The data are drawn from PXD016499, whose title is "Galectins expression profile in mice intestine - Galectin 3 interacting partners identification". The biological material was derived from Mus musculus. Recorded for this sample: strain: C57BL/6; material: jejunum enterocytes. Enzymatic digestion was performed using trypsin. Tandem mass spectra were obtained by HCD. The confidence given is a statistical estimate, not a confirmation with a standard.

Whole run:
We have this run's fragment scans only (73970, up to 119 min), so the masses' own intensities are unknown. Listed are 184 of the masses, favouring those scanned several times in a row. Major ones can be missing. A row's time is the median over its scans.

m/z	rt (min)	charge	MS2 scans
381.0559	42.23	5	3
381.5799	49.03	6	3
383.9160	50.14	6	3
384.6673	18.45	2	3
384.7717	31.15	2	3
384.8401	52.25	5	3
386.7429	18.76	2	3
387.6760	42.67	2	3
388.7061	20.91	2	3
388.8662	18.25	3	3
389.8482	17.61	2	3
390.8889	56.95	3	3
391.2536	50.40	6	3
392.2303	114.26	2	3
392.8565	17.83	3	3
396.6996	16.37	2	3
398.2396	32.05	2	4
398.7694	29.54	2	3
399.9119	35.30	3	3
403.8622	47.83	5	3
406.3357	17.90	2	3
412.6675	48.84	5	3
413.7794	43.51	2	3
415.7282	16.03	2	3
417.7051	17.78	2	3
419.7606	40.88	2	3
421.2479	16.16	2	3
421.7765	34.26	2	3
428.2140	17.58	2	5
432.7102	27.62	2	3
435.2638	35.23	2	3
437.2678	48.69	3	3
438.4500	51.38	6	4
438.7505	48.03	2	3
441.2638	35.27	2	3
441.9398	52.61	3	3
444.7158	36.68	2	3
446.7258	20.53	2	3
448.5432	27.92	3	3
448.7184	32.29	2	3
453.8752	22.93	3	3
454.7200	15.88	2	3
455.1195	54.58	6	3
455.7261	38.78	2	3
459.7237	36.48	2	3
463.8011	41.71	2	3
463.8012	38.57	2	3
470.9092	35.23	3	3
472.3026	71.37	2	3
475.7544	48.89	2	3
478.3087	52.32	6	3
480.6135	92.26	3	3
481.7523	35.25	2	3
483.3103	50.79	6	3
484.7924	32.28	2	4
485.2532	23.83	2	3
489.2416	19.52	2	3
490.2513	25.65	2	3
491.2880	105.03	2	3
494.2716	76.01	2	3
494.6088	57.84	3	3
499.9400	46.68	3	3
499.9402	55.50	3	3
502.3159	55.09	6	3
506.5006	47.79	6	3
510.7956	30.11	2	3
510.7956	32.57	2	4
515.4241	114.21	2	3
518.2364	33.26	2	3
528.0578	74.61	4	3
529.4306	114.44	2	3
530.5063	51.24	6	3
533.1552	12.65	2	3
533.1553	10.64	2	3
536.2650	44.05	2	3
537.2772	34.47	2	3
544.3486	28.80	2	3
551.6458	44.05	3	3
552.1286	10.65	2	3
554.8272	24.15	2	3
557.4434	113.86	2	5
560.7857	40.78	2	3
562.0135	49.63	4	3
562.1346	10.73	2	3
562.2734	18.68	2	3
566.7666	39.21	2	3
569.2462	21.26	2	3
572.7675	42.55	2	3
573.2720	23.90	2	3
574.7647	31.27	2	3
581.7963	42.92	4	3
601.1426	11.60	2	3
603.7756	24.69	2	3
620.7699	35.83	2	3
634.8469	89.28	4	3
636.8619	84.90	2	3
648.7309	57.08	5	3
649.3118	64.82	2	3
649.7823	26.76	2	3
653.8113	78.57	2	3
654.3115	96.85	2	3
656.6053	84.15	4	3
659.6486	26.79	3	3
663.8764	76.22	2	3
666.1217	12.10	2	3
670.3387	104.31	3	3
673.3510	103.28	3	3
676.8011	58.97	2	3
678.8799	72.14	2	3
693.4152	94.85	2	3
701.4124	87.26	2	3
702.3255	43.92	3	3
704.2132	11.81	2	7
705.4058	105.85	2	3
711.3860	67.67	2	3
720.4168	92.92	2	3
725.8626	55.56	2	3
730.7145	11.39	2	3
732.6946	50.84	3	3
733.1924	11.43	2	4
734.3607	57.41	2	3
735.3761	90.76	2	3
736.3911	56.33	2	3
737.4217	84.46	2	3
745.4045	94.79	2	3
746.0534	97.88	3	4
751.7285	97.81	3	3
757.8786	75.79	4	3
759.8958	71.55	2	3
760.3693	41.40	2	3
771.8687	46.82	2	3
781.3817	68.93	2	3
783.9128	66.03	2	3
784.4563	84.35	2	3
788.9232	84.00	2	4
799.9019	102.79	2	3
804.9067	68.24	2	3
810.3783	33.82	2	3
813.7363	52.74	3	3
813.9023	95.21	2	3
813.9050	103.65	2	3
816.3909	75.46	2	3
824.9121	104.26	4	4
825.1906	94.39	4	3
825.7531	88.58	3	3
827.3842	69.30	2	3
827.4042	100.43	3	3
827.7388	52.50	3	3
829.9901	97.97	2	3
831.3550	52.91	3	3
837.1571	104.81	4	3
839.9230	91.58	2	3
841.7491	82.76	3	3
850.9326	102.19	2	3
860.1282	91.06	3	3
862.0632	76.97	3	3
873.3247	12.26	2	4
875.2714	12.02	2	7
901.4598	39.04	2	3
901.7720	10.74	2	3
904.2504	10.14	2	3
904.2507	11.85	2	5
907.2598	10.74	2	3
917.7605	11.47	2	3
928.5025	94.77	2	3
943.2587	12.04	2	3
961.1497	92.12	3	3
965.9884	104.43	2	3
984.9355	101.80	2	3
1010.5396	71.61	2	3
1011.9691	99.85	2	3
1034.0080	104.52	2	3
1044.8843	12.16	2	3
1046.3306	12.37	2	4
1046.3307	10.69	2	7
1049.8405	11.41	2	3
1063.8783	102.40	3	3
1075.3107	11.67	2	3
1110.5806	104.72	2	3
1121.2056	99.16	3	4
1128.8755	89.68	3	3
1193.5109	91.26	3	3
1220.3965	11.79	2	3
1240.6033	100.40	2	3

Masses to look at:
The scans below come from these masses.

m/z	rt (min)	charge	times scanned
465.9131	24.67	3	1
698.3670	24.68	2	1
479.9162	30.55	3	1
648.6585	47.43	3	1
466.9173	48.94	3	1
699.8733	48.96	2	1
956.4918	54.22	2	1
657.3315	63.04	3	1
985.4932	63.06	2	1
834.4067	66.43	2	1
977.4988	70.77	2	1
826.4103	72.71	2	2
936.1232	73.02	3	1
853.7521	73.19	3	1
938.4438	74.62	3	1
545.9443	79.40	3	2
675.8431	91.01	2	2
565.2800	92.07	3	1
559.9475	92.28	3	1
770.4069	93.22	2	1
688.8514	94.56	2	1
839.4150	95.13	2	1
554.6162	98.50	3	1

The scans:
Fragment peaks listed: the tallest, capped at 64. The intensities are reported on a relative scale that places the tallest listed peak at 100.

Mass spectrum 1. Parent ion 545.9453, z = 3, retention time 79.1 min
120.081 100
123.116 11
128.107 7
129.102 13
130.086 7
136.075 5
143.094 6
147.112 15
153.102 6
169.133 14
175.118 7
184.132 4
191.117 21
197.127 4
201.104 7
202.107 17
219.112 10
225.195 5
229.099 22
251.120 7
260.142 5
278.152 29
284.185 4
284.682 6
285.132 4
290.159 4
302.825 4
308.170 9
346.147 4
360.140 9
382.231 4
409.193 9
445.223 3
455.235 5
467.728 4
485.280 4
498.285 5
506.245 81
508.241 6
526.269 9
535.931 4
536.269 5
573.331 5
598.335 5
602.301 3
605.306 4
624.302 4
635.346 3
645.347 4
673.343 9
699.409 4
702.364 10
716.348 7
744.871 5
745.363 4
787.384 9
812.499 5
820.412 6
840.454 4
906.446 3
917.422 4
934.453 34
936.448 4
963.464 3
First choice: FAGLHFFNPVPMMK
ID confidence: 0.99
Alternative assignments: none
Ions assigned: {"147.112": "y(1)", "278.152": "y(2)", "409.193": "y(3)", "506.245": "y(4)", "605.306": "y(5)", "702.364": "y(6)", "963.464": "y(8)", "624.302": "y(10) 2+", "744.871": "y(13) 2+", "219.112": "b(2)", "526.269": "b(5)", "673.343": "b(6)", "820.412": "b(7)", "934.453": "b(8)", "467.728": "b(8) 2+", "745.363": "b(13) 2+", "129.102": "y(1)-H2O", "130.086": "y(1)-NH3", "260.142": "y(2)-H2O", "201.104": "b(2)-H2O", "917.422": "b(8)-NH3", "191.117": "a(2)", "645.347": "a(6)", "169.133": "internal PV-CO", "197.127": "internal PV", "229.099": "internal PM", "285.132": "internal HF", "308.170": "internal GLH", "360.140": "internal PMM", "455.235": "internal GLHF", "120.081": "imm(F)"}

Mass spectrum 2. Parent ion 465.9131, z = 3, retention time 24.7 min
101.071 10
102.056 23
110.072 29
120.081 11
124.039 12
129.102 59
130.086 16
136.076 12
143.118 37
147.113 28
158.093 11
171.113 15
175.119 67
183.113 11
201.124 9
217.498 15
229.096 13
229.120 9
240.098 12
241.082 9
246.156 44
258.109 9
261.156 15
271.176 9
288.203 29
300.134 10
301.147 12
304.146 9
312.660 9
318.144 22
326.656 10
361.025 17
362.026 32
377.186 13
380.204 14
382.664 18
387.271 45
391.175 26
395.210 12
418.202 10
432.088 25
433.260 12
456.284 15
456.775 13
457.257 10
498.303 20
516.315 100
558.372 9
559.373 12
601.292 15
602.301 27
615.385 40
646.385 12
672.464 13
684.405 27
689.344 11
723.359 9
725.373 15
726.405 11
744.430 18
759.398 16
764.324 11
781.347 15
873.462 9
First choice: KEHQEEVEVLR
ID confidence: 0.99
Alternative assignments: none
Ions assigned: {"175.119": "y(1)", "288.203": "y(2)", "387.271": "y(3)", "516.315": "y(4)", "615.385": "y(5)", "744.430": "y(6)", "873.462": "y(7)", "395.210": "b(3)", "326.656": "b(5) 2+", "781.347": "b(6)", "391.175": "b(6) 2+", "158.093": "y(1)-NH3", "271.176": "y(2)-NH3", "498.303": "y(4)-H2O", "726.405": "y(6)-H2O", "318.144": "b(5)-NH3 2+", "764.324": "b(6)-NH3", "382.664": "b(6)-NH3 2+", "602.301": "b(10)-H2O 2+", "201.124": "internal EV-CO", "229.120": "internal EV", "240.098": "internal QE-H2O", "258.109": "internal QE", "101.071": "imm(Q)", "102.056": "imm(E)", "110.072": "imm(H)"}

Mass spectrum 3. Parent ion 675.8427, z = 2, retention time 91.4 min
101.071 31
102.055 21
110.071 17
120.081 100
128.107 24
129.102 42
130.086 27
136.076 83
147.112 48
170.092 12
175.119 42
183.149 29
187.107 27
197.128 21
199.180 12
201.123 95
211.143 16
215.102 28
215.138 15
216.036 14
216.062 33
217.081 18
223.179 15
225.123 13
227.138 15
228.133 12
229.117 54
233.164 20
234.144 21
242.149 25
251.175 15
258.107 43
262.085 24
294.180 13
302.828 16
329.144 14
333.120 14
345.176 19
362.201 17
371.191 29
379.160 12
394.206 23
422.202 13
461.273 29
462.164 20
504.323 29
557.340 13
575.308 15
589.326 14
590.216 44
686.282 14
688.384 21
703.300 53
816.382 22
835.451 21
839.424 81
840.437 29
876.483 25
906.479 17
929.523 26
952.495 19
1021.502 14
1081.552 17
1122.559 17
First choice: DLTDAFLAEVEK
ID confidence: 0.99
Alternative assignments: none
Ions assigned: {"147.112": "y(1)", "575.308": "y(5)", "688.384": "y(6)", "835.451": "y(7)", "906.479": "y(8)", "1021.502": "y(9)", "1122.559": "y(10)", "229.117": "b(2)", "129.102": "y(1)-H2O", "130.086": "y(1)-NH3", "201.123": "a(2)", "102.055": "imm(E)", "120.081": "imm(F)"}
Looks chimeric with: NM[+15.9949]AEQIIQEIYSQVQSK [z=3] - y(2) 234.144, b(2) 262.085, b(3) 333.120, y(3) 362.201, y(4) 461.273, b(4) 462.164, y(5) 589.326, b(5) 590.216, b(6) 703.300, b(7) 816.382, y(7) 839.424, y(9) 1081.552

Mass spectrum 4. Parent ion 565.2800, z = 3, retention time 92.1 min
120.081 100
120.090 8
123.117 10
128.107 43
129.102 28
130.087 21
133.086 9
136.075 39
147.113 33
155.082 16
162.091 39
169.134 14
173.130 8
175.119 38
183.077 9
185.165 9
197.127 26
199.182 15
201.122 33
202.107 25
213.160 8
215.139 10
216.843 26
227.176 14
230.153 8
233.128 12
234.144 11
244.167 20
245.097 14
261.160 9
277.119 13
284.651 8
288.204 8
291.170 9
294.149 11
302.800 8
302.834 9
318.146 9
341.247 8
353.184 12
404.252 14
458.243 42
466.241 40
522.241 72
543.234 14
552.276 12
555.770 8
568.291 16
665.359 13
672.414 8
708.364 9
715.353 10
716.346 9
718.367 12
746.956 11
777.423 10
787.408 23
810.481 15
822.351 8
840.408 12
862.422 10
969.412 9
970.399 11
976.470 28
First choice: [+42.0106]-FAGLHFFNPVPMM[+15.9949]K
ID confidence: 0.80
Alternative assignments: [+42.0106]-FAGLHFFNPVPM[+15.9949]MK (confidence 0.05); other (confidence 0.15)
Ions assigned for the first candidate: {"147.113": "y(1)", "294.149": "y(2)", "522.241": "y(4)", "718.367": "y(6)", "318.146": "b(3)", "568.291": "b(5)", "284.651": "b(5) 2+", "715.353": "b(6)", "862.422": "b(7)", "976.470": "b(8)", "129.102": "y(1)-H2O", "130.087": "y(1)-NH3", "230.153": "y(2)-CH4SO", "277.119": "y(2)-NH3", "458.243": "y(4)-CH4SO", "162.091": "a(1)", "233.128": "a(2)", "120.081": "imm(F)"}

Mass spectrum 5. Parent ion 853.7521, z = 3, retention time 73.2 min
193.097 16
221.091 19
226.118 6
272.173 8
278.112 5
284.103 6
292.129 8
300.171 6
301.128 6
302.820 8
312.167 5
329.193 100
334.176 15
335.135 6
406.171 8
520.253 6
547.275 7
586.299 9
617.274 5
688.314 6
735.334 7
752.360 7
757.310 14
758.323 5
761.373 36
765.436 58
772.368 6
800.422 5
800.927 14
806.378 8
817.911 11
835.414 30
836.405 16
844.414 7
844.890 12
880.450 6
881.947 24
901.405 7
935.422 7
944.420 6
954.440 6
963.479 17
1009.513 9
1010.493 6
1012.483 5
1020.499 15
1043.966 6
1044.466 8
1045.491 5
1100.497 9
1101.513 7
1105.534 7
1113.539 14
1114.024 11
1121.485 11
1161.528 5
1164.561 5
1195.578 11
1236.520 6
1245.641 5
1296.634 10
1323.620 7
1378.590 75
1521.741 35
First choice: GYIWNYGALPQTWEDPHLRDK
ID confidence: 0.99
Alternative assignments: none
Ions assigned: {"765.436": "y(6)", "1009.513": "y(8)", "1195.578": "y(9)", "1296.634": "y(10)", "1521.741": "y(12)", "761.373": "y(12) 2+", "817.911": "y(13) 2+", "881.947": "y(15) 2+", "963.479": "y(16) 2+", "1020.499": "y(17) 2+", "1113.539": "y(18) 2+", "221.091": "b(2)", "334.176": "b(3)", "520.253": "b(4)", "617.274": "b(5)-NH3", "193.097": "a(2)", "292.129": "internal YGA", "335.135": "internal NYG", "406.171": "internal NYGA", "757.310": "internal PQTWED"}

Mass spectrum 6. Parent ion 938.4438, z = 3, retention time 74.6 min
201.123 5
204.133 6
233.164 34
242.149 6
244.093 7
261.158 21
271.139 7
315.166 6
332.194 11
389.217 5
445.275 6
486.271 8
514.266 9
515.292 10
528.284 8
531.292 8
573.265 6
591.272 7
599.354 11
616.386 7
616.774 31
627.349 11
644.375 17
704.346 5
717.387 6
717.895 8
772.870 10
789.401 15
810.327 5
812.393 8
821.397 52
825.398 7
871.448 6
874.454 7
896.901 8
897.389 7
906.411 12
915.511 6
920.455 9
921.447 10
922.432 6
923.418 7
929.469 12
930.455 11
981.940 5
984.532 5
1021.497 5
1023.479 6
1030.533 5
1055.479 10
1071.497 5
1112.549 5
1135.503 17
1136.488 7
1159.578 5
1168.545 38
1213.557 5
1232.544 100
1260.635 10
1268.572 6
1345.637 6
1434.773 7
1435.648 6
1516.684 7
First choice: FIQDSIFGLC[+47.9847]PHM[+15.9949]TEDNKDLIQGK
ID confidence: 0.70
Alternative assignments: FIQDSIFGLC[+47.9847]PH[+15.9949]MTEDNKDLIQGK (confidence 0.15)
Ions assigned for the first candidate: {"204.133": "y(2)", "332.194": "y(3)", "445.275": "y(4)", "915.511": "y(8)", "1030.533": "y(9)", "1159.578": "y(10)", "1260.635": "y(11)", "704.346": "y(12) 2+", "772.870": "y(13) 2+", "821.397": "y(14) 2+", "896.901": "y(15) 2+", "981.940": "y(17) 2+", "1055.479": "y(18) 2+", "261.158": "b(2)", "389.217": "b(3)", "591.272": "b(5)", "315.166": "y(3)-NH3", "789.401": "y(14)-CH4SO 2+", "812.393": "y(14)-H2O 2+", "1023.479": "y(18)-CH4SO 2+", "1268.572": "y(22)-NH3 2+", "573.265": "b(5)-H2O", "1232.544": "b(21)-H2O 2+", "233.164": "a(2)", "201.123": "internal SI", "242.149": "internal IQ", "244.093": "internal QD"}

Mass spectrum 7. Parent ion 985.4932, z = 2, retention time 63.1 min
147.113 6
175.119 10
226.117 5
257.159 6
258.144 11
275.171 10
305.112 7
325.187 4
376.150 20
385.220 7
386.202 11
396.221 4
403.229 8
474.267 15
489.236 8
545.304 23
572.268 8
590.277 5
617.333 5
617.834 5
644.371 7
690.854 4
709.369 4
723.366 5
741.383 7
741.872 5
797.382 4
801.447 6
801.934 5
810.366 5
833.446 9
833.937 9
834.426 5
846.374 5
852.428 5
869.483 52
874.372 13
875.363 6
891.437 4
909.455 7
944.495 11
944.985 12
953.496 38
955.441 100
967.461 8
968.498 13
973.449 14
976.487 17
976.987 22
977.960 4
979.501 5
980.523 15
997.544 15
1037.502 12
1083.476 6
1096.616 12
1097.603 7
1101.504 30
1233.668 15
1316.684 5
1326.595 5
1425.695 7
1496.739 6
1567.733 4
First choice: [+42.0106]-FDALTM[+15.9949]HVQPQVAAQQK
ID confidence: 0.80
Alternative assignments: other (confidence 0.20)
Ions assigned: {"147.113": "y(1)", "275.171": "y(2)", "403.229": "y(3)", "474.267": "y(4)", "545.304": "y(5)", "644.371": "y(6)", "869.483": "y(8)", "997.544": "y(9)", "1096.616": "y(10)", "1233.668": "y(11)", "617.333": "y(11) 2+", "690.854": "y(12) 2+", "741.383": "y(13) 2+", "833.446": "y(15) 2+", "305.112": "b(2)", "376.150": "b(3)", "489.236": "b(4)", "590.277": "b(5)", "874.372": "b(7)", "973.449": "b(8)", "1101.504": "b(9)", "1326.595": "b(11)", "1425.695": "b(12)", "1496.739": "b(13)", "1567.733": "b(14)", "257.159": "y(2)-H2O", "258.144": "y(2)-NH3", "385.220": "y(3)-H2O", "386.202": "y(3)-NH3", "980.523": "y(9)-NH3", "572.268": "b(5)-H2O", "955.441": "b(8)-H2O", "1037.502": "b(9)-CH4SO", "1083.476": "b(9)-H2O", "953.496": "p-CH4SO 2+", "976.487": "p-H2O 2+", "976.987": "p-NH3 2+", "226.117": "internal QP", "325.187": "internal VQP", "396.221": "internal PQVA", "617.834": "y(11) 2+ isotope"}

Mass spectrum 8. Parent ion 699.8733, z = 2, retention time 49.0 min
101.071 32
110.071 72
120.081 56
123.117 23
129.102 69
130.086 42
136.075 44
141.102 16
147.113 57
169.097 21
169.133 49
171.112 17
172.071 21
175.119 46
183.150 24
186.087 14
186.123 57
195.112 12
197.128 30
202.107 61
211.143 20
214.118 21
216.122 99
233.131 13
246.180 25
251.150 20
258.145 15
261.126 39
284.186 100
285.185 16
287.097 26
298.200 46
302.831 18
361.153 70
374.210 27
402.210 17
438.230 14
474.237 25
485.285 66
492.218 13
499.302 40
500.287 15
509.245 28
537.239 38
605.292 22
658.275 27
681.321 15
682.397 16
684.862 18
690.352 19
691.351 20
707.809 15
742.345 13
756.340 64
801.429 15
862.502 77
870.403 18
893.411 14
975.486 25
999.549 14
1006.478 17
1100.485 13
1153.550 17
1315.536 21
First choice: NGDLHPSATLFVK
ID confidence: 0.99
Alternative assignments: none
Ions assigned: {"147.113": "y(1)", "246.180": "y(2)", "862.502": "y(8)", "999.549": "y(9)", "500.287": "y(9) 2+", "172.071": "b(2)", "287.097": "b(3)", "537.239": "b(5)", "893.411": "b(9)", "1006.478": "b(10)", "1153.550": "b(11)", "129.102": "y(1)-H2O", "130.086": "y(1)-NH3", "509.245": "a(5)", "691.351": "p-NH3 2+", "110.071": "imm(H)", "120.081": "imm(F)"}
Looks chimeric with: NVM[+15.9949]LLPVGSADDGAHSQNEK [z=3] - b(2) 214.118, b(3) 361.153, b(4) 474.237, y(6) 742.345, y(8) 870.403

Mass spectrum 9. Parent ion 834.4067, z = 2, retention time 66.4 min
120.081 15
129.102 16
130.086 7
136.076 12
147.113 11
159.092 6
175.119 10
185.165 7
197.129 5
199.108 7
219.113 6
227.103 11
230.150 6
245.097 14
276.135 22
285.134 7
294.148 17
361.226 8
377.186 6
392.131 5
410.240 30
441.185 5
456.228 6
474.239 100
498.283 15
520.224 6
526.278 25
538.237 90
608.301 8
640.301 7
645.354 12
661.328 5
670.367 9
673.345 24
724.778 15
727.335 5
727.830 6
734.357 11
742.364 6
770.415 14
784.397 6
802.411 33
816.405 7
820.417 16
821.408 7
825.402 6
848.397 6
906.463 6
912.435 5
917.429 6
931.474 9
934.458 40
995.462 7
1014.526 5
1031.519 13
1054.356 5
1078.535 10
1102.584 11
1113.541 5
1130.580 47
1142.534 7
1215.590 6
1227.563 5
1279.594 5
Relative to scan 1, this peptide measures about 31.98 Da heavier. The peaks in common include that scan's b(2), b(5), b(6), b(7), b(8) and y(1). Moved by the same mass, divided by the ion's charge: that scan's y(3) to 441.185, y(4) to 538.237, y(6) to 734.357, y(8) to 995.462, y(10) 2+ to 640.301.
First choice: FAGLHFFNPVPM[+15.9949]M[+15.9949]K
ID confidence: 0.99
Alternative assignments: none
Ions assigned: {"147.113": "y(1)", "294.148": "y(2)", "441.185": "y(3)", "538.237": "y(4)", "734.357": "y(6)", "848.397": "y(7)", "995.462": "y(8)", "1142.534": "y(9)", "1279.594": "y(10)", "640.301": "y(10) 2+", "219.113": "b(2)", "276.135": "b(3)", "526.278": "b(5)", "673.345": "b(6)", "820.417": "b(7)", "934.458": "b(8)", "1031.519": "b(9)", "1130.580": "b(10)", "129.102": "y(1)-H2O", "130.086": "y(1)-NH3", "230.150": "y(2)-CH4SO", "377.186": "y(3)-CH4SO", "474.239": "y(4)-CH4SO", "520.224": "y(4)-H2O", "784.397": "y(7)-CH4SO", "931.474": "y(8)-CH4SO", "1078.535": "y(9)-CH4SO", "1215.590": "y(10)-CH4SO", "608.301": "y(10)-CH4SO 2+", "802.411": "b(7)-H2O", "917.429": "b(8)-NH3", "1113.541": "b(10)-NH3", "498.283": "a(5)", "645.354": "a(6)", "906.463": "a(8)", "1102.584": "a(10)", "825.402": "p-H2O 2+", "197.129": "internal PV", "245.097": "internal PM[+15.9949]", "285.134": "internal HF", "392.131": "internal PM[+15.9949]M[+15.9949]", "120.081": "imm(F)"}

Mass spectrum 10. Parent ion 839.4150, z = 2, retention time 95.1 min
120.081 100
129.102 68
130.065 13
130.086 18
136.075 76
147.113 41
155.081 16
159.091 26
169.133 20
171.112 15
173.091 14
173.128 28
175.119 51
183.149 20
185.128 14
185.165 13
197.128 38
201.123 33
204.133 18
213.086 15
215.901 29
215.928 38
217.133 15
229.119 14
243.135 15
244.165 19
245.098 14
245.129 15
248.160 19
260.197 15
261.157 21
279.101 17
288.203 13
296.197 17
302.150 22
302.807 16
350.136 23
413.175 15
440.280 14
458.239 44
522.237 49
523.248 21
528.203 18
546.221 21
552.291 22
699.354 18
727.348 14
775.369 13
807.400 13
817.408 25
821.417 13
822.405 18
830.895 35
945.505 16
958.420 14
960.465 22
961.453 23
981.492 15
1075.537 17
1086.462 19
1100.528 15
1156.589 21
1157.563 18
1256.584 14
First choice: [+26.0157]-FAGLHFFNPVPM[+15.9949]MK
ID confidence: 0.40
Alternative assignments: [+26.0157]-FAGLHFFNPVPMM[+15.9949]K (confidence 0.40); other (confidence 0.20)
Ions assigned for the first candidate: {"147.113": "y(1)", "522.237": "y(4)", "245.129": "b(2)", "302.150": "b(3)", "552.291": "b(5)", "699.354": "b(6)", "960.465": "b(8)", "1156.589": "b(10)", "129.102": "y(1)-H2O", "130.086": "y(1)-NH3", "458.239": "y(4)-CH4SO", "217.133": "a(2)", "830.895": "p-NH3 2+", "120.081": "imm(F)"}

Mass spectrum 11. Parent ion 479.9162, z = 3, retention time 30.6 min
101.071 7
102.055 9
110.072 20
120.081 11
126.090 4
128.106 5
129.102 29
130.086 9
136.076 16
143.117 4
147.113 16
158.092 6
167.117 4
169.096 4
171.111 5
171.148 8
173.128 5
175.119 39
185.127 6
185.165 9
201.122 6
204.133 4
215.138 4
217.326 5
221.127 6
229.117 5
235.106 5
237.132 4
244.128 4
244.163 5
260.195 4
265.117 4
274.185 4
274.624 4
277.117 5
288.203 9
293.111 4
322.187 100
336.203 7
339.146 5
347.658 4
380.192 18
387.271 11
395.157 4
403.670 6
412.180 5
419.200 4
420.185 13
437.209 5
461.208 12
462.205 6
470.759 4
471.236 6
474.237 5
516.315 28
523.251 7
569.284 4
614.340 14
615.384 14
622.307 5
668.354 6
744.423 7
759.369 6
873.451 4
Against scan 2, the neutral mass is about 42.01 Da heavier. Shared peaks include scan 2's y(1), y(2), y(3), y(4), y(5), y(6) and y(7). Moved by the same mass, divided by the ion's charge: that scan's b(3) to 437.209, b(5) 2+ to 347.658, b(6) 2+ to 412.180.
First choice: [+42.0106]-KEHQEEVEVLR
ID confidence: 0.70
Alternative assignments: other (confidence 0.30)
Ions assigned: {"175.119": "y(1)", "288.203": "y(2)", "387.271": "y(3)", "516.315": "y(4)", "615.384": "y(5)", "744.423": "y(6)", "873.451": "y(7)", "171.111": "b(1)", "437.209": "b(3)", "347.658": "b(5) 2+", "412.180": "b(6) 2+", "158.092": "y(1)-NH3", "419.200": "b(3)-H2O", "420.185": "b(3)-NH3", "274.624": "b(4)-NH3 2+", "339.146": "b(5)-NH3 2+", "403.670": "b(6)-NH3 2+", "143.117": "a(1)", "474.237": "p-NH3 3+", "101.071": "imm(Q)", "102.055": "imm(E)", "110.072": "imm(H)"}

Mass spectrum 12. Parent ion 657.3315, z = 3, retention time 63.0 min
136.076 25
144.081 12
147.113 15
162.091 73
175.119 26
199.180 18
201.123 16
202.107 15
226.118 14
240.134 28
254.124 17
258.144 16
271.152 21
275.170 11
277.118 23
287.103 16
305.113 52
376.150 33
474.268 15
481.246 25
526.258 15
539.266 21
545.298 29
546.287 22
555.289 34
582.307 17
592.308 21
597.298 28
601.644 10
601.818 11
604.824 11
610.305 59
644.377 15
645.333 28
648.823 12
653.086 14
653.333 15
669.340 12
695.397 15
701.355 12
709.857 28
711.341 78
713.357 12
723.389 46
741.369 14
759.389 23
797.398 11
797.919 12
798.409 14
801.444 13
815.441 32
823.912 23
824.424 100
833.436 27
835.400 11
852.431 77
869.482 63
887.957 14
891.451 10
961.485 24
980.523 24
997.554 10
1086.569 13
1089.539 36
First choice: [+42.0106]-FDALTM[+15.9949]HVQPQVAAQQK
ID confidence: 0.65
Alternative assignments: [+42.0106]-FDALTMH[+15.9949]VQPQVAAQQK (confidence 0.15); other (confidence 0.20)
Ions assigned for the first candidate: {"147.113": "y(1)", "275.170": "y(2)", "474.268": "y(4)", "545.298": "y(5)", "644.377": "y(6)", "869.482": "y(8)", "997.554": "y(9)", "741.369": "y(13) 2+", "797.919": "y(14) 2+", "833.436": "y(15) 2+", "305.113": "b(2)", "376.150": "b(3)", "713.357": "b(12) 2+", "258.144": "y(2)-NH3", "980.523": "y(9)-NH3", "801.444": "y(15)-CH4SO 2+", "824.424": "y(15)-H2O 2+", "287.103": "b(2)-H2O", "162.091": "a(1)", "277.118": "a(2)"}

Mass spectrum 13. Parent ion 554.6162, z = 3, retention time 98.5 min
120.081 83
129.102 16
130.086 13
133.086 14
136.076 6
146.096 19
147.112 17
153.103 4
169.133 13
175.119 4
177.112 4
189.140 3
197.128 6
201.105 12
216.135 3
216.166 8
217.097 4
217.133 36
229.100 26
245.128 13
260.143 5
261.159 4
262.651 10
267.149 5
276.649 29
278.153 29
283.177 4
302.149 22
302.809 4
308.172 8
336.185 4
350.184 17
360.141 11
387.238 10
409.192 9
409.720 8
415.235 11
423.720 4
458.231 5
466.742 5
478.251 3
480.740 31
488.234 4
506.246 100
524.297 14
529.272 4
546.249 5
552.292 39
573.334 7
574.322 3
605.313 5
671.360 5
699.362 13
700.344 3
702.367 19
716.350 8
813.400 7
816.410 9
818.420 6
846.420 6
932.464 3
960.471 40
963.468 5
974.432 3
Relative to scan 1, this peptide measures about 26.01 Da heavier. Recurring here: scan 1's y(1), y(2), y(3), y(4), y(5), y(6) and y(8). Shifted by that mass: scan 1's b(2) to 245.128, b(5) to 552.292, b(6) to 699.362, b(7) to 846.420, b(8) to 960.471.
First choice: [+26.0157]-FAGLHFFNPVPMMK
ID confidence: 0.90
Alternative assignments: none
Ions assigned: {"147.112": "y(1)", "278.153": "y(2)", "409.192": "y(3)", "506.246": "y(4)", "605.313": "y(5)", "702.367": "y(6)", "816.410": "y(7)", "963.468": "y(8)", "245.128": "b(2)", "302.149": "b(3)", "415.235": "b(4)", "552.292": "b(5)", "276.649": "b(5) 2+", "699.362": "b(6)", "350.184": "b(6) 2+", "846.420": "b(7)", "423.720": "b(7) 2+", "960.471": "b(8)", "480.740": "b(8) 2+", "529.272": "b(9) 2+", "129.102": "y(1)-H2O", "130.086": "y(1)-NH3", "260.143": "y(2)-H2O", "488.234": "y(4)-H2O", "146.096": "a(1)", "217.133": "a(2)", "387.238": "a(4)", "524.297": "a(5)", "671.360": "a(6)", "169.133": "internal PV-CO", "197.128": "internal PV", "201.105": "internal PM-CO", "229.100": "internal PM", "308.172": "internal GLH", "360.141": "internal PMM", "120.081": "imm(F)"}

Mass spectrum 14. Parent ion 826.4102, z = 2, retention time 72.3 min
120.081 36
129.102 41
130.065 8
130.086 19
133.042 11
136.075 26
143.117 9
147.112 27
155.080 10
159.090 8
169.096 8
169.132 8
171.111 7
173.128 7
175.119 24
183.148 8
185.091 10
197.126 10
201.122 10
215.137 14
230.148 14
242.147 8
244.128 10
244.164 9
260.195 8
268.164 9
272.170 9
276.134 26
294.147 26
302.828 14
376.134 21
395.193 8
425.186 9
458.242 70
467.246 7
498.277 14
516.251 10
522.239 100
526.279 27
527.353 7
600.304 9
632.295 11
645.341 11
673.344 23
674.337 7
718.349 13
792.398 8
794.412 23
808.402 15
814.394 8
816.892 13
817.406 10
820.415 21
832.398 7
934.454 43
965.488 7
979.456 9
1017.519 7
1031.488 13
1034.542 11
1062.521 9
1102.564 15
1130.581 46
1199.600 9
Against scan 9, this peptide measures about 15.99 Da lighter. Recurring here: that scan's b(3), b(5), b(6), b(7), b(8), b(10), y(1) and y(2). Shifted by that mass: that scan's y(3) to 425.186, y(4) to 522.239, y(6) to 718.349, y(7) to 832.398, y(8) to 979.456.
First choice: FAGLHFFNPVPMM[+15.9949]K
ID confidence: 0.95
Alternative assignments: none
Ions assigned: {"147.112": "y(1)", "294.147": "y(2)", "425.186": "y(3)", "522.239": "y(4)", "718.349": "y(6)", "832.398": "y(7)", "979.456": "y(8)", "632.295": "y(10) 2+", "276.134": "b(3)", "526.279": "b(5)", "673.344": "b(6)", "820.415": "b(7)", "934.454": "b(8)", "516.251": "b(9) 2+", "1130.581": "b(10)", "129.102": "y(1)-H2O", "130.086": "y(1)-NH3", "230.148": "y(2)-CH4SO", "458.242": "y(4)-CH4SO", "1199.600": "y(10)-CH4SO", "600.304": "y(10)-CH4SO 2+", "498.277": "a(5)", "794.412": "p-CH4SO 2+", "817.406": "p-H2O 2+", "143.117": "internal GL-CO", "169.132": "internal PV-CO", "171.111": "internal GL", "197.126": "internal PV", "242.147": "internal AGL", "376.134": "internal PMM[+15.9949]", "120.081": "imm(F)"}

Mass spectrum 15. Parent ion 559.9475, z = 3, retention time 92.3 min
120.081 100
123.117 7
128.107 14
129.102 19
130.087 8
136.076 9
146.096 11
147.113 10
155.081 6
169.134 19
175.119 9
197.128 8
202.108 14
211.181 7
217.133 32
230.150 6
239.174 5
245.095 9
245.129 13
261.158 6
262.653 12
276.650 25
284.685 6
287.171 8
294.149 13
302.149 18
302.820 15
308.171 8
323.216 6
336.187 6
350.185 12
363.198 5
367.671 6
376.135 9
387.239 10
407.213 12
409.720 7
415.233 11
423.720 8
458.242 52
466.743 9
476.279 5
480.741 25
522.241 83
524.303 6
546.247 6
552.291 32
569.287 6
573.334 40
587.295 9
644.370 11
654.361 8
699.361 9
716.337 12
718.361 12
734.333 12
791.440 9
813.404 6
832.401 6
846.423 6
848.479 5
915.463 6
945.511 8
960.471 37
Against scan 13, the neutral mass is about 15.99 Da heavier. The peaks in common include that scan's b(5) 2+, b(6), b(6) 2+, b(7), b(7) 2+, b(8), b(8) 2+ and y(1). Shifted by that mass: scan 13's y(2) to 294.149, y(4) to 522.241, y(6) to 718.361, y(7) to 832.401.
First choice: [+26.0157]-FAGLHFFNPVPMM[+15.9949]K
ID confidence: 0.75
Alternative assignments: other (confidence 0.25)
Ions assigned: {"147.113": "y(1)", "294.149": "y(2)", "522.241": "y(4)", "718.361": "y(6)", "832.401": "y(7)", "245.129": "b(2)", "302.149": "b(3)", "415.233": "b(4)", "552.291": "b(5)", "276.650": "b(5) 2+", "699.361": "b(6)", "350.185": "b(6) 2+", "846.423": "b(7)", "423.720": "b(7) 2+", "960.471": "b(8)", "480.741": "b(8) 2+", "129.102": "y(1)-H2O", "130.087": "y(1)-NH3", "230.150": "y(2)-CH4SO", "458.242": "y(4)-CH4SO", "654.361": "y(6)-CH4SO", "146.096": "a(1)", "217.133": "a(2)", "387.239": "a(4)", "169.134": "internal PV-CO", "197.128": "internal PV", "308.171": "internal GLH", "376.135": "internal PMM[+15.9949]", "546.247": "internal HFFN", "120.081": "imm(F)"}

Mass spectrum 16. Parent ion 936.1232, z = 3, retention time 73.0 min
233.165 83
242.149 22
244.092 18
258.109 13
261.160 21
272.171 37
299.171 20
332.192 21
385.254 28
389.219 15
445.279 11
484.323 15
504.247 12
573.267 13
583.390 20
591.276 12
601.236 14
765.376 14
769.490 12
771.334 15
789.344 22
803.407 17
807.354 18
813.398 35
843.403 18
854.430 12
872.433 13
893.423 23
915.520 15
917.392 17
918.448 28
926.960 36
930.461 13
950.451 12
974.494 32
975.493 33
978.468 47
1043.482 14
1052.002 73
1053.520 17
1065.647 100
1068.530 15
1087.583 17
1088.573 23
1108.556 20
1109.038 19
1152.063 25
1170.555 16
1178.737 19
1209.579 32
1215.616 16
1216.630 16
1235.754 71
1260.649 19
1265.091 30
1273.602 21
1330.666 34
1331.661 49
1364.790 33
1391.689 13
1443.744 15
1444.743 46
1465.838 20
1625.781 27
First choice: FIQDSIFGLC[+57.0215]PHMTEDNKDLIQGK
ID confidence: 0.99
Alternative assignments: none
Ions assigned: {"332.192": "y(3)", "445.279": "y(4)", "915.520": "y(8)", "1260.649": "y(11)", "1391.689": "y(12)", "1625.781": "y(14)", "813.398": "y(14) 2+", "893.423": "y(15) 2+", "978.468": "y(17) 2+", "1052.002": "y(18) 2+", "1108.556": "y(19) 2+", "1152.063": "y(20) 2+", "1209.579": "y(21) 2+", "1273.602": "y(22) 2+", "261.160": "b(2)", "389.219": "b(3)", "504.247": "b(4)", "591.276": "b(5)", "1043.482": "y(18)-NH3 2+", "1265.091": "y(22)-NH3 2+", "573.267": "b(5)-H2O", "233.165": "a(2)", "930.461": "p-NH3 3+", "299.171": "internal IQG"}

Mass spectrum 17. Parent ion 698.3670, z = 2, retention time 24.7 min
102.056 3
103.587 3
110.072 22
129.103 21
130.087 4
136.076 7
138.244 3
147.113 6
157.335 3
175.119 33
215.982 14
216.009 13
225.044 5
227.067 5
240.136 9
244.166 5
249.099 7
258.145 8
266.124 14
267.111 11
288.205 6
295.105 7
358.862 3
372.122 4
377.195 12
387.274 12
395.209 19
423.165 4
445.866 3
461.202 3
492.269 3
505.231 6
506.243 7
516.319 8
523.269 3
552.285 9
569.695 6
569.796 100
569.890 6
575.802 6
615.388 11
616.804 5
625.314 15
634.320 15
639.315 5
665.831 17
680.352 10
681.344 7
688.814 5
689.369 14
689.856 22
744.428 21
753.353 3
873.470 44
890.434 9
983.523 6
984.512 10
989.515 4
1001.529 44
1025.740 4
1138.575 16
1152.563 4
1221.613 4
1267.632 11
The same neutral mass as scan 2, in a different charge state and at about the same time. Shared peaks include scan 2's b(3), y(1), y(2), y(3), y(4), y(5), y(6) and y(7).
First choice: KEHQEEVEVLR
ID confidence: 0.99
Alternative assignments: none
Ions assigned: {"175.119": "y(1)", "288.205": "y(2)", "387.274": "y(3)", "516.319": "y(4)", "615.388": "y(5)", "744.428": "y(6)", "873.470": "y(7)", "1001.529": "y(8)", "1138.575": "y(9)", "569.796": "y(9) 2+", "1267.632": "y(10)", "634.320": "y(10) 2+", "258.145": "b(2)", "395.209": "b(3)", "523.269": "b(4)", "505.231": "b(8) 2+", "1221.613": "b(10)", "983.523": "y(8)-H2O", "984.512": "y(8)-NH3", "492.269": "y(8)-H2O 2+", "625.314": "y(10)-H2O 2+", "240.136": "b(2)-H2O", "377.195": "b(3)-H2O", "506.243": "b(4)-NH3", "689.369": "p-H2O 2+", "689.856": "p-NH3 2+", "249.099": "internal EH-H2O", "266.124": "internal HQ", "267.111": "internal EH", "102.056": "imm(E)", "110.072": "imm(H)"}

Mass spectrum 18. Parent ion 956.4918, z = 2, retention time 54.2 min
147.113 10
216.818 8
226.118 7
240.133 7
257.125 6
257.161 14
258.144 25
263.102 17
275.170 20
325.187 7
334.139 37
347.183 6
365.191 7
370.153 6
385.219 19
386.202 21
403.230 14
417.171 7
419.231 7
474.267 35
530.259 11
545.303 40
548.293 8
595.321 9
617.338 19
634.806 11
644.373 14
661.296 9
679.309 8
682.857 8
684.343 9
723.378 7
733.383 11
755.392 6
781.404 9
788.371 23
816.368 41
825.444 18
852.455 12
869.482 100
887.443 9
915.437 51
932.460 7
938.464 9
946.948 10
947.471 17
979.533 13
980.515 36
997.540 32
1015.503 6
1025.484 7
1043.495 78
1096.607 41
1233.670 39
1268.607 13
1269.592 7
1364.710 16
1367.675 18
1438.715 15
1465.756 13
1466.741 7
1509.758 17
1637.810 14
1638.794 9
First choice: FDALTMHVQPQVAAQQK
ID confidence: 0.99
Alternative assignments: none
Ions assigned: {"147.113": "y(1)", "275.170": "y(2)", "403.230": "y(3)", "474.267": "y(4)", "545.303": "y(5)", "644.373": "y(6)", "869.482": "y(8)", "997.540": "y(9)", "1096.607": "y(10)", "1233.670": "y(11)", "617.338": "y(11) 2+", "1364.710": "y(12)", "682.857": "y(12) 2+", "1465.756": "y(13)", "733.383": "y(13) 2+", "825.444": "y(15) 2+", "263.102": "b(2)", "334.139": "b(3)", "679.309": "b(6)", "816.368": "b(7)", "915.437": "b(8)", "1043.495": "b(9)", "1268.607": "b(11)", "634.806": "b(11) 2+", "1367.675": "b(12)", "684.343": "b(12) 2+", "1438.715": "b(13)", "1509.758": "b(14)", "1637.810": "b(15)", "257.161": "y(2)-H2O", "258.144": "y(2)-NH3", "385.219": "y(3)-H2O", "386.202": "y(3)-NH3", "852.455": "y(8)-NH3", "980.515": "y(9)-NH3", "781.404": "y(14)-NH3 2+", "530.259": "b(5)-H2O", "661.296": "b(6)-H2O", "1025.484": "b(9)-H2O", "788.371": "a(7)", "887.443": "a(8)", "1015.503": "a(9)", "226.118": "internal QP", "257.125": "internal QQ", "325.187": "internal VQP", "365.191": "internal HVQ", "370.153": "internal TMH", "595.321": "internal PQVAAQ"}

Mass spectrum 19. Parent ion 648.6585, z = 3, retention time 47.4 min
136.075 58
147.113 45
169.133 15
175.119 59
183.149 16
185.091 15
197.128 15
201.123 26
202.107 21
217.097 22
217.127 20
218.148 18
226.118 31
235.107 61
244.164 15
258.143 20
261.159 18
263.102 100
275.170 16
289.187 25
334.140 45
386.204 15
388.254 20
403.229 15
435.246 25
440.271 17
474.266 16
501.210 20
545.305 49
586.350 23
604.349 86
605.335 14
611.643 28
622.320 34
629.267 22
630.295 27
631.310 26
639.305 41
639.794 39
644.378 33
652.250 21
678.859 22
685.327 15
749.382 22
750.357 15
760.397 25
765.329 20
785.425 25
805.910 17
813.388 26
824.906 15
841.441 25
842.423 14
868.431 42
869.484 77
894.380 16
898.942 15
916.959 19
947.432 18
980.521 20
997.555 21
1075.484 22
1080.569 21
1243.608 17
Compared with scan 18, this peptide measures about 31.98 Da heavier. Shared peaks include that scan's y(1), y(2), y(3), y(4), y(5), y(6), y(8) and y(9). Moved by the same mass, divided by the ion's charge: scan 18's b(8) to 947.432, b(9) to 1075.484, y(13) 2+ to 749.382, y(15) 2+ to 841.441.
First choice: FDALTM[+31.9898]HVQPQVAAQQK
ID confidence: 0.85
Alternative assignments: other (confidence 0.15)
Ions assigned: {"147.113": "y(1)", "275.170": "y(2)", "403.229": "y(3)", "474.266": "y(4)", "545.305": "y(5)", "644.378": "y(6)", "869.484": "y(8)", "435.246": "y(8) 2+", "997.555": "y(9)", "749.382": "y(13) 2+", "805.910": "y(14) 2+", "841.441": "y(15) 2+", "898.942": "y(16) 2+", "263.102": "b(2)", "334.140": "b(3)", "947.432": "b(8)", "1075.484": "b(9)", "258.143": "y(2)-NH3", "386.204": "y(3)-NH3", "980.521": "y(9)-NH3", "235.107": "a(2)", "501.210": "internal TM[+31.9898]HV"}

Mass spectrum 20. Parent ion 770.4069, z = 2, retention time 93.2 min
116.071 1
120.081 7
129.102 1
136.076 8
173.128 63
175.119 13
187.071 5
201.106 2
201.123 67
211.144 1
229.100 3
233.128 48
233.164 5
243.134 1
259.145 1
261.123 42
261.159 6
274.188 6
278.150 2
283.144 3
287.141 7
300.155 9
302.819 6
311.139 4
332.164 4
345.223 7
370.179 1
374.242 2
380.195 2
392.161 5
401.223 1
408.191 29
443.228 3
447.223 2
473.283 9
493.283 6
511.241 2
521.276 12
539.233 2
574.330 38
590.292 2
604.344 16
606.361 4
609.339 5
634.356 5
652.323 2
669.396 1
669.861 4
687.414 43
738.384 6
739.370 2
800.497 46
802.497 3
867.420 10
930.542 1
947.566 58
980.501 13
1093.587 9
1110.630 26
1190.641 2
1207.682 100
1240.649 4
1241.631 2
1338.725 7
First choice: GELFLLEESSIFR
ID confidence: 0.90
Alternative assignments: none
Ions assigned: {"175.119": "y(1)", "609.339": "y(5)", "738.384": "y(6)", "867.420": "y(7)", "980.501": "y(8)", "1093.587": "y(9)", "1240.649": "y(10)", "187.071": "b(2)", "300.155": "b(3)", "447.223": "b(4)", "120.081": "imm(F)"}
Looks chimeric with: SLMPYFLLTQAVR [z=2] - b(2) 201.123, y(2) 274.188, b(3) 332.164, y(3) 345.223, y(4) 473.283, y(5) 574.330, y(6) 687.414, y(7) 800.497, y(8) 947.566, y(9) 1110.630, y(10) 1207.682, y(11) 1338.725

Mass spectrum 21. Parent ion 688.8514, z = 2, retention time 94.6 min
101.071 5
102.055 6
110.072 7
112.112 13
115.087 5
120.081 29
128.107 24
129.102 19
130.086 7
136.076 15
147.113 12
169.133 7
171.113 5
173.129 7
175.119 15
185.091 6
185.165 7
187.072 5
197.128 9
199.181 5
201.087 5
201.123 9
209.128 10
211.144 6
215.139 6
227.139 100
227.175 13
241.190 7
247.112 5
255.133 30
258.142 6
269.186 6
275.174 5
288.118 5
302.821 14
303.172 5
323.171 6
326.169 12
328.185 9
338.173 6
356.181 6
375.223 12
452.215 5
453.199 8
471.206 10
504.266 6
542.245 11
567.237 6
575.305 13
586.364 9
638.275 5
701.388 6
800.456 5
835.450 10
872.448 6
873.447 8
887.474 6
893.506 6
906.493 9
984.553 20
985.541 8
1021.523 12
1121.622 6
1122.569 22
Relative to scan 3, the neutral mass is about 26.02 Da heavier. The peaks in common include that scan's y(1), y(5), y(7), y(8), y(9) and y(10). Moved by the same mass: scan 3's b(2) to 255.133.
First choice: [+26.0157]-DLTDAFLAEVEK
ID confidence: 0.85
Alternative assignments: other (confidence 0.15)
Ions assigned: {"147.113": "y(1)", "375.223": "y(3)", "504.266": "y(4)", "575.305": "y(5)", "835.450": "y(7)", "906.493": "y(8)", "1021.523": "y(9)", "1122.569": "y(10)", "255.133": "b(2)", "356.181": "b(3)", "471.206": "b(4)", "542.245": "b(5)", "873.447": "b(8)", "129.102": "y(1)-H2O", "130.086": "y(1)-NH3", "258.142": "y(2)-H2O", "338.173": "b(3)-H2O", "453.199": "b(4)-H2O", "227.139": "a(2)", "328.185": "a(3)", "187.072": "internal DA", "197.128": "internal LT-H2O", "201.087": "internal AE", "215.139": "internal LT", "288.118": "internal TDA", "102.055": "imm(E)", "120.081": "imm(F)"}

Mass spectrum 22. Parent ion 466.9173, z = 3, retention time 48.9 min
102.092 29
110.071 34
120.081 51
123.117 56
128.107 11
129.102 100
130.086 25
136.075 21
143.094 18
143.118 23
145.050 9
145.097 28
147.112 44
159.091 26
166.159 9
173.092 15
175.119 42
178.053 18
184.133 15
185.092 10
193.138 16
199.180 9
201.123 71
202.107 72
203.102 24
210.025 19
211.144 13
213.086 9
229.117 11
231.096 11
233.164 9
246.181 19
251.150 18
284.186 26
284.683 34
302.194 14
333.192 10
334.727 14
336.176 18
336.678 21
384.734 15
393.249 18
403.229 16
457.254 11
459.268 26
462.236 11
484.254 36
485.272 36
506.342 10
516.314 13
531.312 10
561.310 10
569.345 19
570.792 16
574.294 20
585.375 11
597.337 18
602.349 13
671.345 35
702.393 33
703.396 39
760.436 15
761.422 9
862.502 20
Same neutral mass as scan 8, at another charge and at about the same time. The peaks in common include that scan's y(1), y(2) and y(8).
First choice: NGDLHPSATLFVK
ID confidence: 0.90
Alternative assignments: none
Ions assigned: {"147.112": "y(1)", "246.181": "y(2)", "393.249": "y(3)", "862.502": "y(8)", "129.102": "y(1)-H2O", "130.086": "y(1)-NH3", "110.071": "imm(H)", "120.081": "imm(F)"}

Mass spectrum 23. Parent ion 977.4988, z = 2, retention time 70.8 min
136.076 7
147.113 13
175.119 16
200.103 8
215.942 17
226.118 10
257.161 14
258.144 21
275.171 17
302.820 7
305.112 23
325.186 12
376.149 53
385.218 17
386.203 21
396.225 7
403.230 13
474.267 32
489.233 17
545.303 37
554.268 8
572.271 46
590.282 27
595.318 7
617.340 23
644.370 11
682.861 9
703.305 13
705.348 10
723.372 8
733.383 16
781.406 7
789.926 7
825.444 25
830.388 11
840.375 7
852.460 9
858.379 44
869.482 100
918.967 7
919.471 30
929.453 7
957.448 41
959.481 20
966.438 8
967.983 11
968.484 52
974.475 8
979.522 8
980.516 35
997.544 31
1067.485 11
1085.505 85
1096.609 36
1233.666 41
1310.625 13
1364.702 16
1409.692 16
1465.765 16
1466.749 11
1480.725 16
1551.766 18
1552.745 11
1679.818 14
Relative to scan 18, the neutral mass is about 42.01 Da heavier. Recurring here: that scan's y(10), y(11), y(11) 2+, y(12), y(12) 2+, y(13), y(13) 2+ and y(15) 2+. Moved by the same mass: scan 18's b(2) to 305.112, b(3) to 376.149, b(7) to 858.379, b(8) to 957.448, b(9) to 1085.505.
First choice: [+42.0106]-FDALTMHVQPQVAAQQK
ID confidence: 0.75
Alternative assignments: other (confidence 0.25)
Ions assigned: {"147.113": "y(1)", "275.171": "y(2)", "403.230": "y(3)", "474.267": "y(4)", "545.303": "y(5)", "644.370": "y(6)", "869.482": "y(8)", "997.544": "y(9)", "1096.609": "y(10)", "1233.666": "y(11)", "617.340": "y(11) 2+", "1364.702": "y(12)", "682.861": "y(12) 2+", "1465.765": "y(13)", "733.383": "y(13) 2+", "789.926": "y(14) 2+", "825.444": "y(15) 2+", "305.112": "b(2)", "376.149": "b(3)", "489.233": "b(4)", "590.282": "b(5)", "858.379": "b(7)", "957.448": "b(8)", "1085.505": "b(9)", "1310.625": "b(11)", "1409.692": "b(12)", "705.348": "b(12) 2+", "1480.725": "b(13)", "1551.766": "b(14)", "1679.818": "b(15)", "257.161": "y(2)-H2O", "258.144": "y(2)-NH3", "385.218": "y(3)-H2O", "386.203": "y(3)-NH3", "852.460": "y(8)-NH3", "980.516": "y(9)-NH3", "781.406": "y(14)-NH3 2+", "572.271": "b(5)-H2O", "703.305": "b(6)-H2O", "840.375": "b(7)-H2O", "1067.485": "b(9)-H2O", "830.388": "a(7)", "929.453": "a(8)", "968.484": "p-H2O 2+", "200.103": "internal AQ", "226.118": "internal QP", "325.186": "internal VQP", "396.225": "internal PQVA", "595.318": "internal PQVAAQ"}

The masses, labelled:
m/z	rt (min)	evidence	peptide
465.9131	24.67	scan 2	KEHQEEVEVLR
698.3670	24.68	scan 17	KEHQEEVEVLR
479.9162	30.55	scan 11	[+42.0106]-KEHQEEVEVLR (uncertain)
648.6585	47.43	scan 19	FDALTM[+31.9898]HVQPQVAAQQK
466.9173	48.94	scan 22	NGDLHPSATLFVK
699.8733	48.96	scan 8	NGDLHPSATLFVK
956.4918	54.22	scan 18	FDALTMHVQPQVAAQQK
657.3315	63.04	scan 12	[+42.0106]-FDALTM[+15.9949]HVQPQVAAQQK (site uncertain)
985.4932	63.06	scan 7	[+42.0106]-FDALTM[+15.9949]HVQPQVAAQQK (uncertain)
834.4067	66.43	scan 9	FAGLHFFNPVPM[+15.9949]M[+15.9949]K
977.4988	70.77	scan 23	[+42.0106]-FDALTMHVQPQVAAQQK (uncertain)
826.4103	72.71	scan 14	FAGLHFFNPVPMM[+15.9949]K
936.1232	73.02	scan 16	FIQDSIFGLC[+57.0215]PHMTEDNKDLIQGK
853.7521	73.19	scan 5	GYIWNYGALPQTWEDPHLRDK
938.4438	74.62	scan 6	FIQDSIFGLC[+47.9847]PHM[+15.9949]TEDNKDLIQGK (site uncertain)
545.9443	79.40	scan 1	FAGLHFFNPVPMMK
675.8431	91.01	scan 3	DLTDAFLAEVEK
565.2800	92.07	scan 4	[+42.0106]-FAGLHFFNPVPMM[+15.9949]K (site uncertain)
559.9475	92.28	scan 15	[+26.0157]-FAGLHFFNPVPMM[+15.9949]K (uncertain)
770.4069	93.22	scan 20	GELFLLEESSIFR
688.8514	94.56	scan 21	[+26.0157]-DLTDAFLAEVEK
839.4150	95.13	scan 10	[+26.0157]-FAGLHFFNPVPM[+15.9949]MK (only a guess)
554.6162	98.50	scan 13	[+26.0157]-FAGLHFFNPVPMMK